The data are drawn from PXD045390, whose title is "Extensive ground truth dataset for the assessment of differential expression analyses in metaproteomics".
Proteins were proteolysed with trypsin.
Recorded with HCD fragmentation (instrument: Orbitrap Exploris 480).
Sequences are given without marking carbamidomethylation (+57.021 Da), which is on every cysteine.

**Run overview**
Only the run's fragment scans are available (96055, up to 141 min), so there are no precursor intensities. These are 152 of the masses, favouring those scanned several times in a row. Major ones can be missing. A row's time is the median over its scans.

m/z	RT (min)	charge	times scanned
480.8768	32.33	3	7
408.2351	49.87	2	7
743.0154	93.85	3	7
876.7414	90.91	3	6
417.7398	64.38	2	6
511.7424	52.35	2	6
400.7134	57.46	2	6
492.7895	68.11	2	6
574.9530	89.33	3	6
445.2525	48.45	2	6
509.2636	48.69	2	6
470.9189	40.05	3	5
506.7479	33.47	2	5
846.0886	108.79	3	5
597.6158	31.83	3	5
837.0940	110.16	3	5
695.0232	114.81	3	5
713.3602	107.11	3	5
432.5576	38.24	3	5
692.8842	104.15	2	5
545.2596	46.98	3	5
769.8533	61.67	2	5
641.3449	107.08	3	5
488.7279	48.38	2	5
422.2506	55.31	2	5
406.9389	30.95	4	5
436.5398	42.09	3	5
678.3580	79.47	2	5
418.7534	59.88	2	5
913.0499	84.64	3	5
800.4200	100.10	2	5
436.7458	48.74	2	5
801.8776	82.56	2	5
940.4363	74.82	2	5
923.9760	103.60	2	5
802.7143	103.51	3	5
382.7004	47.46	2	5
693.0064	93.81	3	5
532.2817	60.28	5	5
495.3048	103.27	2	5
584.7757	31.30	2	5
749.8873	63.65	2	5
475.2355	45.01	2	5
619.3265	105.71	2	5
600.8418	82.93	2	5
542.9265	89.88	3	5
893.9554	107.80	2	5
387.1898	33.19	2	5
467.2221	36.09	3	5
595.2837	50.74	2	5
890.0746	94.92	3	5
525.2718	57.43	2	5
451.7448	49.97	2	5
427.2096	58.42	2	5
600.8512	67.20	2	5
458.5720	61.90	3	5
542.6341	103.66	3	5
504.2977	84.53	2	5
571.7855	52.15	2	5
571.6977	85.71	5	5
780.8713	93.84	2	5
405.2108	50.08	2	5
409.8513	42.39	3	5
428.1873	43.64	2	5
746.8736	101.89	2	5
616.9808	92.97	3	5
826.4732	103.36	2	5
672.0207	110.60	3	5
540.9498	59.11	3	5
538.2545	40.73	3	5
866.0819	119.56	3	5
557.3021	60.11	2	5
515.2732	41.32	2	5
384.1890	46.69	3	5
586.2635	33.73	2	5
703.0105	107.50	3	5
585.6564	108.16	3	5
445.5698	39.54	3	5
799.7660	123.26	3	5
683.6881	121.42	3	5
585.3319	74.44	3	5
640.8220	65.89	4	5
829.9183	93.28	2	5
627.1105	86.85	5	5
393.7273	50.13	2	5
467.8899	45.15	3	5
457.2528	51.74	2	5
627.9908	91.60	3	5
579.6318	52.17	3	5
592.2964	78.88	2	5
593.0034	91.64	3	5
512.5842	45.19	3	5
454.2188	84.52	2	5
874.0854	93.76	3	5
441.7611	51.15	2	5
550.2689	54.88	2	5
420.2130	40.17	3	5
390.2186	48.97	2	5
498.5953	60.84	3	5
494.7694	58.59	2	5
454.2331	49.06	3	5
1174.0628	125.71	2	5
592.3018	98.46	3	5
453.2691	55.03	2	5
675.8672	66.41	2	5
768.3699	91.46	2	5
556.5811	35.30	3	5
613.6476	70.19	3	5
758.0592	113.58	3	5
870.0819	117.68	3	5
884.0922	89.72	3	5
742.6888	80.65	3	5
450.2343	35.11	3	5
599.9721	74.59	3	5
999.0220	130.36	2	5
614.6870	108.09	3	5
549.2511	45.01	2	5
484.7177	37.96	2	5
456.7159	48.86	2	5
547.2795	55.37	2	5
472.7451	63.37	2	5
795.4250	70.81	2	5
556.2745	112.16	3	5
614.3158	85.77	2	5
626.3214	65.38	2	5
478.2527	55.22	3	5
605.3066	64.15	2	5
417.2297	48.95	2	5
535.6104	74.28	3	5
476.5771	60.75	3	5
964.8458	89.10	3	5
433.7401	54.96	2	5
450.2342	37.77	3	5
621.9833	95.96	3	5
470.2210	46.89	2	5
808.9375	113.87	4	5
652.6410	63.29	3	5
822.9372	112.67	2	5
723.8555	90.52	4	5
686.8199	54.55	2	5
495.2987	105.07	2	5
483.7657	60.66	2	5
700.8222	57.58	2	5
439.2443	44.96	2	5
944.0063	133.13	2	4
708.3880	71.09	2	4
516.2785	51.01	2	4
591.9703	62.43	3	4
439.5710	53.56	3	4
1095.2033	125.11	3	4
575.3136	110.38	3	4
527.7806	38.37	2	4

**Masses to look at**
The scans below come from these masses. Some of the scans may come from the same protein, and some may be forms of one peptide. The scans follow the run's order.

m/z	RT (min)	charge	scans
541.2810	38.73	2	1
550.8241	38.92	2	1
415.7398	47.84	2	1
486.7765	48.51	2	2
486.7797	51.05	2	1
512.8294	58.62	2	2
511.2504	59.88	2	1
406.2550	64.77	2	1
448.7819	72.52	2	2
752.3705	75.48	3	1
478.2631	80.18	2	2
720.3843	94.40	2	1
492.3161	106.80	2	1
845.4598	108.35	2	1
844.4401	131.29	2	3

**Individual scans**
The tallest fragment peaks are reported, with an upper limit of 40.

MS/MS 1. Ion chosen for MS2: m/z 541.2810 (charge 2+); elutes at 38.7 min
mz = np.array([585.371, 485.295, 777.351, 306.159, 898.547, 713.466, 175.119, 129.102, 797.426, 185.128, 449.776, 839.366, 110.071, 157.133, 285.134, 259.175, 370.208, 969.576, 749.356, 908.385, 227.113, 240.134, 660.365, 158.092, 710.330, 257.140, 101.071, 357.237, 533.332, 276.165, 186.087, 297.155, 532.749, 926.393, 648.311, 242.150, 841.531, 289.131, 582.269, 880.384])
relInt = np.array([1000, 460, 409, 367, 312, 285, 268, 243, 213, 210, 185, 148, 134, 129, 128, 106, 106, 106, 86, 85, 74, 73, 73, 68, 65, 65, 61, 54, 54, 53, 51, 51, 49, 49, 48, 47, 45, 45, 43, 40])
Fragment ions: [(175.119, "y1"), (797.426, "y7"), (110.071, "Imm-H"), (285.134, "b2"), (660.365, "y6"), (158.092, "y1-NH3"), (257.140, "a2")]
Candidate sequences:
1. HFHAALTER [0.65]
Probable second peptide in the scan: SREQFEMR, charge 2, m/z 541.75; its peaks: y2 306.159, y4 582.269, b5 648.311, y5 710.330, b6 777.351

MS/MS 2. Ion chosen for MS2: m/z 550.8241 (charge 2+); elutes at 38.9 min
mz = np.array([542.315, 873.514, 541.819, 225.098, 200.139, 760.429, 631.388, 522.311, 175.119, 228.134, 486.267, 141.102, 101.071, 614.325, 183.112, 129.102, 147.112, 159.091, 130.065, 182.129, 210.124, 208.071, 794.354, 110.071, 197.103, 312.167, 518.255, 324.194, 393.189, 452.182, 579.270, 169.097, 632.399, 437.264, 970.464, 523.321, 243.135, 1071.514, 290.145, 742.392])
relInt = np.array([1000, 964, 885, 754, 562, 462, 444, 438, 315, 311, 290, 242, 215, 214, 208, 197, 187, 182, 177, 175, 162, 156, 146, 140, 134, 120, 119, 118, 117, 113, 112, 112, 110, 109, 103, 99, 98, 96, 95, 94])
Fragment ions: [(542.315, "prec-NH3²⁺"), (873.514, "y7"), (541.819, "prec-H2O²⁺"), (200.139, "a2"), (760.429, "y6"), (631.388, "y5"), (228.134, "b2"), (101.071, "a1"), (129.102, "y1-H2O"), (147.112, "y1"), (210.124, "b2-H2O"), (324.194, "b3-NH3"), (437.264, "y7²⁺"), (243.135, "LE internal")]
Candidate sequences:
1. QVLESQIRK [0.99]

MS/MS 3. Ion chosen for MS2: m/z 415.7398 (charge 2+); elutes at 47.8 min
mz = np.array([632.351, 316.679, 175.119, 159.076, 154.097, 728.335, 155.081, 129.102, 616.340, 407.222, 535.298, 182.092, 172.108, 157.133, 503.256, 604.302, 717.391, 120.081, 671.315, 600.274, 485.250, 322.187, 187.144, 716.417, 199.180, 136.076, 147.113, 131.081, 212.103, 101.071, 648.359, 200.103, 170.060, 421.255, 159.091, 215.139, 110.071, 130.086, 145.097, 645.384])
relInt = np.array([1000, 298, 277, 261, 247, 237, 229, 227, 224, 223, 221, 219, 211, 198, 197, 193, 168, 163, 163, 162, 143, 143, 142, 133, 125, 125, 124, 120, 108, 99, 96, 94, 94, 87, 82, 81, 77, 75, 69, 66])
Fragment ions: [(175.119, "y1"), (616.340, "y6"), (503.256, "y5"), (717.391, "y7"), (485.250, "y5-H2O"), (187.144, "a2"), (215.139, "b2")]
Candidate sequences:
1. ITIGEAAR [0.80]

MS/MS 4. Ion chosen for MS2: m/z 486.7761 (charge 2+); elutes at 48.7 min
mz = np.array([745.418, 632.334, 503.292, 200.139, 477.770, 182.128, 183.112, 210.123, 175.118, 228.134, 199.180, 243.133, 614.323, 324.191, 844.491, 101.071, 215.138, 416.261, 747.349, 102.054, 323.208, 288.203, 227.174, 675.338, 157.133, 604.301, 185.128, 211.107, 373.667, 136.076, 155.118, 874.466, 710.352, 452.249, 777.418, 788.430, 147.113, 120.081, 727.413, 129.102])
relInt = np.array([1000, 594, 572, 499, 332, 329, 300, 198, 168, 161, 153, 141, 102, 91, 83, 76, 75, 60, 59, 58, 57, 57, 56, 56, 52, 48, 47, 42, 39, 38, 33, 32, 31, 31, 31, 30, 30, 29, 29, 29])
Compared with scan 2, the neutral mass is about 128.10 Da lighter. The peaks in common include scan 2's b2. Shifted by that mass: scan 2's y5 to 503.292 (y4 here), y6 to 632.334 (y5 here), y7 to 745.418 (y6 here).
Fragment ions: [(745.418, "y6"), (632.334, "y5"), (503.292, "y4"), (200.139, "a2"), (477.770, "prec-H2O²⁺"), (210.123, "b2-H2O"), (175.118, "y1"), (228.134, "b2"), (243.133, "LE internal"), (614.323, "y5-H2O"), (324.191, "b3-NH3"), (844.491, "y7"), (101.071, "a1"), (215.138, "LE-CO internal"), (416.261, "y3"), (102.054, "Imm-E"), (323.208, "b3-H2O"), (288.203, "y2"), (211.107, "b2-NH3"), (452.249, "b4-H2O"), (727.413, "y6-H2O")]
Candidate sequences:
1. QVLESQIR [0.99]

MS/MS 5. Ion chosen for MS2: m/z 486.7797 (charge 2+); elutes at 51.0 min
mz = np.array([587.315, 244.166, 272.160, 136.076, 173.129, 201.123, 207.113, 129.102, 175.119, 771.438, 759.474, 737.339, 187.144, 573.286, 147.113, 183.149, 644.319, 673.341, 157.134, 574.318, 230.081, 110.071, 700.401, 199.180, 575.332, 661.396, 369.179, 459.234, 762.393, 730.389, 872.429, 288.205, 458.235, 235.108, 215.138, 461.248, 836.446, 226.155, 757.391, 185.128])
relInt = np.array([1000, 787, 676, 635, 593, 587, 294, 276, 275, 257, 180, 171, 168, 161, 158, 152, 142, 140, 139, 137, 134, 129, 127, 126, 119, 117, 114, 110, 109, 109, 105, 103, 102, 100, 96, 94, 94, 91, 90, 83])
Fragment ions: [(175.119, "y1"), (288.205, "y2")]
Candidate sequences:
1. QVLESQIR [0.55]
2. SLALGAPSAGK picked at isotope +1 [0.20]
The fragments do not clearly separate these candidates.

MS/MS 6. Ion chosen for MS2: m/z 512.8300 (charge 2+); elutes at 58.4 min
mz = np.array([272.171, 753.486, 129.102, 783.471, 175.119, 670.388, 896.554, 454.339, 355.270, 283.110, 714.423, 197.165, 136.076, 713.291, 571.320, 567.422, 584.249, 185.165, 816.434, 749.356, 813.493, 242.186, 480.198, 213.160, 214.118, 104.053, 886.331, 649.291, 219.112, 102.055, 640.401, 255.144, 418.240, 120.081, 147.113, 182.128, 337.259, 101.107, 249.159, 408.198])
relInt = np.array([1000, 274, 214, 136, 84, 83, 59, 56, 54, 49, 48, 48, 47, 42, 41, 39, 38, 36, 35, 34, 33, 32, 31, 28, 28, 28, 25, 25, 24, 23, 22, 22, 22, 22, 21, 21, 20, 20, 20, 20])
Fragment ions: [(272.171, "y2"), (753.486, "b7"), (783.471, "y7"), (175.119, "y1"), (670.388, "y6"), (896.554, "y8"), (454.339, "b4"), (355.270, "b3"), (571.320, "y5"), (567.422, "b5"), (185.165, "IV-CO internal"), (242.186, "b2"), (213.160, "IV internal"), (255.144, "y2-NH3"), (337.259, "b3-H2O"), (101.107, "a1")]
Candidate sequences:
1. KLIVIADPR [0.99]

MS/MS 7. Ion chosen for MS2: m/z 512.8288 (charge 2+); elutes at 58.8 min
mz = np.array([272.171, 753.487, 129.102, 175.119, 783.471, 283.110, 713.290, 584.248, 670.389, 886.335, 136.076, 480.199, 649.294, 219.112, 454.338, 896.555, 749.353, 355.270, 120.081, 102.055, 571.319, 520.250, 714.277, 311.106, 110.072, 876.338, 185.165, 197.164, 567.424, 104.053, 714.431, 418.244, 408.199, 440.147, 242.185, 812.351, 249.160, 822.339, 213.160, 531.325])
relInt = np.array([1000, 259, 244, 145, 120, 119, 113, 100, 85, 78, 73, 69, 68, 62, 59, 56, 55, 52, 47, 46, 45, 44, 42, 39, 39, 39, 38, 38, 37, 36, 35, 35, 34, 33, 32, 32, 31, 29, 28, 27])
The same precursor as scan 6 and at about the same time. Shared peaks include that scan's b5, b7, y1, y2, y5, y6, y7 and y8.
Fragment ions: [(272.171, "y2"), (753.487, "b7"), (175.119, "y1"), (783.471, "y7"), (670.389, "y6"), (454.338, "b4"), (896.555, "y8"), (355.270, "b3"), (571.319, "y5"), (185.165, "IV-CO internal"), (567.424, "b5"), (242.185, "b2"), (213.160, "IV internal")]
Candidate sequences:
1. KLIVIADPR [0.99]

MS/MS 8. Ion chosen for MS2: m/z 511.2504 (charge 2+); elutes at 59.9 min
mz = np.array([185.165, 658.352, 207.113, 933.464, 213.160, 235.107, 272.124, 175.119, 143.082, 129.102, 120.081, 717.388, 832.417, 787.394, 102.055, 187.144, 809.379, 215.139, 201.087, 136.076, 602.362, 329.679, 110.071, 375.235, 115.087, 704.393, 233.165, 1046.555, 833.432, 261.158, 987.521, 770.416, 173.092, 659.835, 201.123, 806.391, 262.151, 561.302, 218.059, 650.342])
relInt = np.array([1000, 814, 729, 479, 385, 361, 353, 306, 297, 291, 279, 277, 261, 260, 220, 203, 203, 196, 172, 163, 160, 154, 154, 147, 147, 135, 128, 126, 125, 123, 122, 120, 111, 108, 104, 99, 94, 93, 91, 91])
Fragment ions: [(658.352, "y6"), (207.113, "a2"), (235.107, "b2"), (175.119, "y1"), (120.081, "Imm-F"), (787.394, "y7"), (102.055, "Imm-E"), (329.679, "y6²⁺"), (375.235, "y3"), (262.151, "y2"), (561.302, "y5")]
Candidate sequences:
1. SFEPADISR [0.99]

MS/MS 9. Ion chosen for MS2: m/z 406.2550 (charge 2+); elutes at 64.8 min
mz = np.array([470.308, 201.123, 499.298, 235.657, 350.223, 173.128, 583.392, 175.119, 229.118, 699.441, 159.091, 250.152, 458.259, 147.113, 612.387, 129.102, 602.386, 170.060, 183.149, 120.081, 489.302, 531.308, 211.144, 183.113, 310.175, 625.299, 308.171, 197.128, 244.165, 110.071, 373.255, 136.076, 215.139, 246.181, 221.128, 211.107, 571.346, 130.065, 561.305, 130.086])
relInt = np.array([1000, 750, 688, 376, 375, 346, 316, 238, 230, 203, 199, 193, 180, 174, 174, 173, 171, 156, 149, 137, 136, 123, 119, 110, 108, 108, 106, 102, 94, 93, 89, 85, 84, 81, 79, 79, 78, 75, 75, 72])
Fragment ions: [(470.308, "y4"), (201.123, "a2"), (235.657, "y4²⁺"), (583.392, "y5"), (175.119, "y1"), (229.118, "b2"), (373.255, "y3"), (211.107, "b2-H2O")]
Candidate sequences:
1. EVLPVVR [0.85]
2. EVIPVVR [0.05]
The sequence fits with Ile and with Leu.

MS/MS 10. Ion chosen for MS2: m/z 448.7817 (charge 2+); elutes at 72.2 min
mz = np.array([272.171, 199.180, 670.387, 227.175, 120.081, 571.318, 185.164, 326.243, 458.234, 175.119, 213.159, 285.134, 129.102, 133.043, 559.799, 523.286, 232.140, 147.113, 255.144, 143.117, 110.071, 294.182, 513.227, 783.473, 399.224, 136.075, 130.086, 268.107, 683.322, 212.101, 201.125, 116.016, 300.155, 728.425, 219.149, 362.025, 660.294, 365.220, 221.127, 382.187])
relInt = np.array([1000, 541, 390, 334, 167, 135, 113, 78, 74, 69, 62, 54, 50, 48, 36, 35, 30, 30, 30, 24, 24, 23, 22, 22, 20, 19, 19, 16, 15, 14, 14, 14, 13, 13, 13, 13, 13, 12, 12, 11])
Compared with scan 7, this peptide measures about 128.09 Da lighter. The peaks in common include scan 7's y1, y2, y5, y6 and y7. Moved by the same mass: scan 7's b3 to 227.175 (b2 here), b4 to 326.243 (b3 here).
Fragment ions: [(272.171, "y2"), (199.180, "a2"), (670.387, "y6"), (227.175, "b2"), (571.318, "y5"), (185.164, "IV-CO internal"), (326.243, "b3"), (458.234, "y4"), (175.119, "y1"), (213.159, "IV internal"), (255.144, "y2-NH3"), (783.473, "y7"), (399.224, "VIAD internal"), (300.155, "IAD internal")]
Candidate sequences:
1. LIVIADPR [0.98]
Probable second peptide in the scan: FHPMFCGTAFK, charge 3, m/z 448.21; its peaks: y1 147.113, b2 285.134, y2 294.182, y3 365.220, b3 382.187, b4 513.227, y5 523.286, b5 660.294

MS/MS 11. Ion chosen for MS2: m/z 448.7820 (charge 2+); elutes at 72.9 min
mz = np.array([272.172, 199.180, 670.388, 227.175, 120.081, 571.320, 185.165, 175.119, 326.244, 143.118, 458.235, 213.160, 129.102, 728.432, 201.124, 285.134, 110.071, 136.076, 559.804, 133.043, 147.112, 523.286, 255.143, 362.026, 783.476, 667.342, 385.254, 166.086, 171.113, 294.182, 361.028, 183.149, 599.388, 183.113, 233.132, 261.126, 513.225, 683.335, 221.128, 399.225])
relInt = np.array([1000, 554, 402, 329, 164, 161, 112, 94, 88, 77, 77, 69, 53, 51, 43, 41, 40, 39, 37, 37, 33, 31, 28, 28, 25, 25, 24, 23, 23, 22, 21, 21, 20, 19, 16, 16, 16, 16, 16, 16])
Same precursor as scan 10. Recurring here: scan 10's b2, b3, y1, y2, y4, y5, y6 and y7.
Fragment ions: [(272.172, "y2"), (199.180, "a2"), (670.388, "y6"), (227.175, "b2"), (571.320, "y5"), (185.165, "IV-CO internal"), (175.119, "y1"), (326.244, "b3"), (458.235, "y4"), (213.160, "IV internal"), (255.143, "y2-NH3"), (783.476, "y7"), (399.225, "VIAD internal")]
Candidate sequences:
1. LIVIADPR [0.98]

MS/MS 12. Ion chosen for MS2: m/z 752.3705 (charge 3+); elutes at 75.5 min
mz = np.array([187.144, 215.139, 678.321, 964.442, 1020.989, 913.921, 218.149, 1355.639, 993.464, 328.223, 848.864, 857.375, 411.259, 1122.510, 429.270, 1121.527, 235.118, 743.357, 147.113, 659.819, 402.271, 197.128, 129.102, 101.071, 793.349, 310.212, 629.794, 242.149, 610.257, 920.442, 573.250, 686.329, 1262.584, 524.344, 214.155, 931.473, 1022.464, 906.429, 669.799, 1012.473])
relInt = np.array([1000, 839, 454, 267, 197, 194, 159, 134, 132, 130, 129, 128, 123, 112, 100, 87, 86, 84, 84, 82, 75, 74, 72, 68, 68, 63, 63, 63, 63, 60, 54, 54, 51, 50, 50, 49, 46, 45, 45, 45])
Fragment ions: [(187.144, "a2"), (215.139, "b2"), (678.321, "y13²⁺"), (964.442, "y18²⁺"), (1020.989, "y19²⁺"), (913.921, "y17²⁺"), (218.149, "y2"), (1355.639, "y13"), (993.464, "y10"), (328.223, "b3"), (848.864, "y16-NH3²⁺"), (857.375, "y16²⁺"), (411.259, "b4-H2O"), (429.270, "b4"), (1121.527, "y11"), (235.118, "PH internal"), (147.113, "y1"), (402.271, "y4"), (197.128, "b2-H2O"), (129.102, "y1-H2O"), (101.071, "Imm-Q"), (793.349, "y15²⁺"), (310.212, "b3-H2O"), (629.794, "y12²⁺"), (242.149, "LQ internal"), (524.344, "b5-H2O"), (214.155, "LQ-CO internal"), (906.429, "y9"), (1012.473, "y19-NH3²⁺")]
Candidate sequences:
1. TLLTLQDDPHQSCASADAIAK [0.99]

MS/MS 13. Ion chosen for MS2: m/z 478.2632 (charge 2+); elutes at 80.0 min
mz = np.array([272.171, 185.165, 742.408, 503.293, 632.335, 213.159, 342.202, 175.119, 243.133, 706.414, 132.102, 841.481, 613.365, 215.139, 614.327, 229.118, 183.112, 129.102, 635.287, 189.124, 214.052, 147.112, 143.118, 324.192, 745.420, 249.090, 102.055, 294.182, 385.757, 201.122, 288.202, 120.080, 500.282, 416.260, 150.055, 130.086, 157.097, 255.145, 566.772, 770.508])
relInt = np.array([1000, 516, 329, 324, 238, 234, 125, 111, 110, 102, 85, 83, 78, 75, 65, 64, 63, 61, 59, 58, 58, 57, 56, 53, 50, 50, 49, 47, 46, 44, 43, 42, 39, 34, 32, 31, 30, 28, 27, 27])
Relative to scan 4, the neutral mass is about 17.03 Da lighter. Shared peaks include that scan's y1, y2, y3, y4, y5 and y6.
Fragment ions: [(503.293, "y4"), (632.335, "y5"), (175.119, "y1"), (614.327, "y5-H2O"), (183.112, "a2"), (324.192, "b3"), (745.420, "y6"), (102.055, "Imm-E"), (288.202, "y2"), (416.260, "y3")]
Candidate sequences:
1. (pyro)-QVLESQIR [0.99]
Probable second peptide in the scan: IVELLDPR, charge 2, m/z 477.78; its peaks: b2 213.159, y2 272.171, b3 342.202, y4 500.282, y5 613.365, y6 742.408, y7 841.481

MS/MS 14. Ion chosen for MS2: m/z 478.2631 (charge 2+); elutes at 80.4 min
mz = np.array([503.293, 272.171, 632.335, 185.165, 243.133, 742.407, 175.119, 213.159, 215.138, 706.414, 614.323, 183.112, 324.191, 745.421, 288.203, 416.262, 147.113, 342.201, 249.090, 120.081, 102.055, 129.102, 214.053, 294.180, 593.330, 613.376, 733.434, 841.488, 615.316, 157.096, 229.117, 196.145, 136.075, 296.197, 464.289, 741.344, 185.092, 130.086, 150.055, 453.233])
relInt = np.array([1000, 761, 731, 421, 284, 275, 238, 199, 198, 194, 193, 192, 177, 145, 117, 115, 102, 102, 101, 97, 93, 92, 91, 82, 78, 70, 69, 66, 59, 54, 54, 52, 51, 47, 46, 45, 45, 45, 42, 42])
Same precursor as scan 13 and at about the same time. Recurring here: that scan's b3, y1, y2, y3, y4, y5 and y6.
Fragment ions: [(503.293, "y4"), (632.335, "y5"), (185.165, "VL-CO internal"), (243.133, "LE internal"), (175.119, "y1"), (213.159, "VL internal"), (215.138, "LE-CO internal"), (614.323, "y5-H2O"), (183.112, "a2"), (324.191, "b3"), (745.421, "y6"), (288.203, "y2"), (416.262, "y3"), (342.201, "VLE internal"), (102.055, "Imm-E"), (296.197, "a3"), (453.233, "b4")]
Candidate sequences:
1. (pyro)-QVLESQIR [0.99]

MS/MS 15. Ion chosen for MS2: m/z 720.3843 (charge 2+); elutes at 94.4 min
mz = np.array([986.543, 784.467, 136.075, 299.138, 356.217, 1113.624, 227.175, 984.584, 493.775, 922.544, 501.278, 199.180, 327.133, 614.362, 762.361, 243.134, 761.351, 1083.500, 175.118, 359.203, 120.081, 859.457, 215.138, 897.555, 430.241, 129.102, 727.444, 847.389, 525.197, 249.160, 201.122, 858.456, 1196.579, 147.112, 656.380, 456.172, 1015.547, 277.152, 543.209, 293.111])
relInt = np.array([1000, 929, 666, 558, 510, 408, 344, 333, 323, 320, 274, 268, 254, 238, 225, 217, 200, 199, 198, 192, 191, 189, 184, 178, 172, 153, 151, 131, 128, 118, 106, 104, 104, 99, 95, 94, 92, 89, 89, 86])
Fragment ions: [(784.467, "y8"), (136.075, "Imm-Y"), (299.138, "a2"), (1113.624, "y11"), (227.175, "LL internal"), (984.584, "y10"), (501.278, "y5"), (199.180, "LL-CO internal"), (327.133, "b2"), (614.362, "y6"), (175.118, "y1"), (359.203, "y3"), (897.555, "y9"), (430.241, "y4"), (727.444, "y7"), (525.197, "b4-H2O"), (201.122, "SI internal"), (456.172, "b3"), (543.209, "b4"), (293.111, "YE internal")]
Candidate sequences:
1. YYESIGLLAAPSR [0.99]

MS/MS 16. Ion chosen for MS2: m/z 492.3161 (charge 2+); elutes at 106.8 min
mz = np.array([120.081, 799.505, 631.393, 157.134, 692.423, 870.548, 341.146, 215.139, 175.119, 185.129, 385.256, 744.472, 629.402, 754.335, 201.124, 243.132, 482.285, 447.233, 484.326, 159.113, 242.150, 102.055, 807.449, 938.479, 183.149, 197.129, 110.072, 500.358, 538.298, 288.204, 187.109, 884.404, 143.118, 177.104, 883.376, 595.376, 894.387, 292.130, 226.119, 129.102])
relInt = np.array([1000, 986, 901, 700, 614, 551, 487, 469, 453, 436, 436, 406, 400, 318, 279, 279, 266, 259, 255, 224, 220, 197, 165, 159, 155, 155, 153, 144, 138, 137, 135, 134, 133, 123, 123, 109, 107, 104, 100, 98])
Fragment ions: no ion series assigned
Candidate sequences: not identified

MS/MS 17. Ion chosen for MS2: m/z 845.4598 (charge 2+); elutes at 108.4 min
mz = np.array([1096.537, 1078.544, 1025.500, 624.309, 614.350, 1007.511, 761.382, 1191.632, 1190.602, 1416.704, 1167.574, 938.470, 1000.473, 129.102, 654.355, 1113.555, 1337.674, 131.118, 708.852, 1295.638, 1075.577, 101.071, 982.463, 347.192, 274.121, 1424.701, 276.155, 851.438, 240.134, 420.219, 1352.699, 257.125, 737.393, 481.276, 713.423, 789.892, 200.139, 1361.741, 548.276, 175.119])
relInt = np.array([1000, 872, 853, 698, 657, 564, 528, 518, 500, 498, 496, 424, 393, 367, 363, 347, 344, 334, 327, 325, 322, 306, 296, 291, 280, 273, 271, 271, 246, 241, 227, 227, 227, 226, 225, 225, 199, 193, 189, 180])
Fragment ions: [(1078.544, "y10"), (1007.511, "y9"), (1191.632, "y11"), (129.102, "y1-H2O"), (240.134, "b3-H2O"), (481.276, "b6-H2O"), (1361.741, "y13")]
Candidate sequences:
1. GSLAGLLAYGNANEIVK [0.90]
Probable second peptide in the scan: NPGPPFTTSTLQQAASSNLGFSASR, charge 3, m/z 846.09; its peaks: y1 175.119, y4 420.219, y6 624.309, y7 737.393, y8 851.438, y9 938.470, b10 1000.473, y10 1025.500, y11 1096.537, b11 1113.555, y12 1167.574, y13 1295.638

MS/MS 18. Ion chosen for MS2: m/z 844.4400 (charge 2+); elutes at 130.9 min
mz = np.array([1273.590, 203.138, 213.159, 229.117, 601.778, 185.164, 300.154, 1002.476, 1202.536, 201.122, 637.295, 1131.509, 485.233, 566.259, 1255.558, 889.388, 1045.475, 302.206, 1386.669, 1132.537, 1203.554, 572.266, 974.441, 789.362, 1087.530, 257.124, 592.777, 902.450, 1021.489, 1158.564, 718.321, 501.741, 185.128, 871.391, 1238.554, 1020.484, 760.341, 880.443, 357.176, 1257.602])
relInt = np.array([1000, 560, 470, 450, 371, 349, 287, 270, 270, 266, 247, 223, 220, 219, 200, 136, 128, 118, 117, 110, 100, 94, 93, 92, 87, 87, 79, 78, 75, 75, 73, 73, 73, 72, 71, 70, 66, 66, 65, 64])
Fragment ions: [(1273.590, "b13"), (203.138, "y2"), (213.159, "IV internal"), (229.117, "b2"), (185.164, "IV-CO internal"), (300.154, "b3"), (1002.476, "b10"), (1202.536, "b12"), (201.122, "a2"), (1131.509, "b11"), (485.233, "b5"), (889.388, "b9"), (302.206, "y3"), (1386.669, "b14"), (572.266, "b6"), (257.124, "AGQ internal"), (185.128, "y2-H2O"), (760.341, "b8"), (357.176, "b4")]
Candidate sequences:
1. DLAGQSTSEIEAAIVLA [0.99]

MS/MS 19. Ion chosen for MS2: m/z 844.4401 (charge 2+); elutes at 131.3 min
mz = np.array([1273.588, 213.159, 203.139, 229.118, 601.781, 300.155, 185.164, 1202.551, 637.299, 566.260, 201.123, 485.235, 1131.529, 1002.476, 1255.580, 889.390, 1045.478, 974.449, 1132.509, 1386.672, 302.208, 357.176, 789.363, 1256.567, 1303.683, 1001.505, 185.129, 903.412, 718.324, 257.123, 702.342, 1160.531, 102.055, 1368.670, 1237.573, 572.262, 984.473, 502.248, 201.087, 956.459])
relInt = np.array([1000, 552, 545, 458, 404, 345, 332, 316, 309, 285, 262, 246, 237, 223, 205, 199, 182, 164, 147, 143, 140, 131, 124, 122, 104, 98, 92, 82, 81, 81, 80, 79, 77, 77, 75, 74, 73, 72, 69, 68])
The same precursor as scan 18 and at about the same time. The peaks in common include that scan's b6, b9, b10, b12, b13, b14, y2 and y3.
Fragment ions: [(1273.588, "b13"), (213.159, "IV internal"), (203.139, "y2"), (229.118, "b2"), (300.155, "b3"), (185.164, "IV-CO internal"), (1202.551, "b12"), (201.123, "a2"), (485.235, "b5"), (1002.476, "b10"), (1255.580, "b13-H2O"), (889.390, "b9"), (1386.672, "b14"), (302.208, "y3"), (357.176, "b4"), (1256.567, "b13-NH3"), (185.129, "y2-H2O"), (257.123, "AGQ internal"), (102.055, "Imm-E"), (1368.670, "b14-H2O"), (572.262, "b6"), (201.087, "EA internal")]
Candidate sequences:
1. DLAGQSTSEIEAAIVLA [0.99]

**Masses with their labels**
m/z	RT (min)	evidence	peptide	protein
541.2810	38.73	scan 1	HFHAALTER (uncertain)	Attachment-related protein (Q1M8K1), if the peptide is right
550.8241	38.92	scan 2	QVLESQIRK	Attachment-related protein (Q1M8K1)
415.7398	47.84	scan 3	ITIGEAAR (uncertain)	MerR family transcriptional regulator (Q1MBD1), if the peptide is right
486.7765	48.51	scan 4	QVLESQIR	Attachment-related protein (Q1M8K1)
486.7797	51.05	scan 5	QVLESQIR (uncertain)	Attachment-related protein (Q1M8K1), if the peptide is right
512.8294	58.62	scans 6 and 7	KLIVIADPR	Attachment-related protein (Q1M8K1)
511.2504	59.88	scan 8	SFEPADISR	MerR family transcriptional regulator (Q1MBD1)
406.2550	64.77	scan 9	EVLPVVR	TIM-barrel domain-containing protein (Q1M929)
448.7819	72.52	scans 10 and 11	LIVIADPR	Attachment-related protein (Q1M8K1)
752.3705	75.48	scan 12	TLLTLQDDPHQSCASADAIAK	MerR family transcriptional regulator (Q1MBD1)
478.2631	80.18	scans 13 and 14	(pyro)-QVLESQIR	Attachment-related protein (Q1M8K1)
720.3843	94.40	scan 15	YYESIGLLAAPSR	MerR family transcriptional regulator (Q1MBD1)
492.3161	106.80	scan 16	no label	-
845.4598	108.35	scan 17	GSLAGLLAYGNANEIVK	TIM-barrel domain-containing protein (Q1M929)
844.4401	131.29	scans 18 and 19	DLAGQSTSEIEAAIVLA	Attachment-related protein (Q1M8K1)

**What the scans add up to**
- Scans 2, 4, 6, 7, 10, 11, 13, 14, 18 and 19: 5 peptides of Attachment-related protein (pRL90036, Q1M8K1, Rhizobium johnstonii). These scans cover residues 78-94 and 118-134 of its 134 residues. Scans 1 and 5 may belong here too.
- Scans 8, 12 and 15: 3 peptides of MerR family transcriptional regulator (RL4263, Q1MBD1, Rhizobium johnstonii). These scans cover residues 22-34, 41-49 and 68-88 of its 140 residues. Scan 3 may belong here too.
- Scans 9 and 17: 2 peptides of TIM-barrel domain-containing protein (pRL90195, Q1M929, Rhizobium johnstonii). These scans cover residues 65-81 and 86-92 of its 280 residues.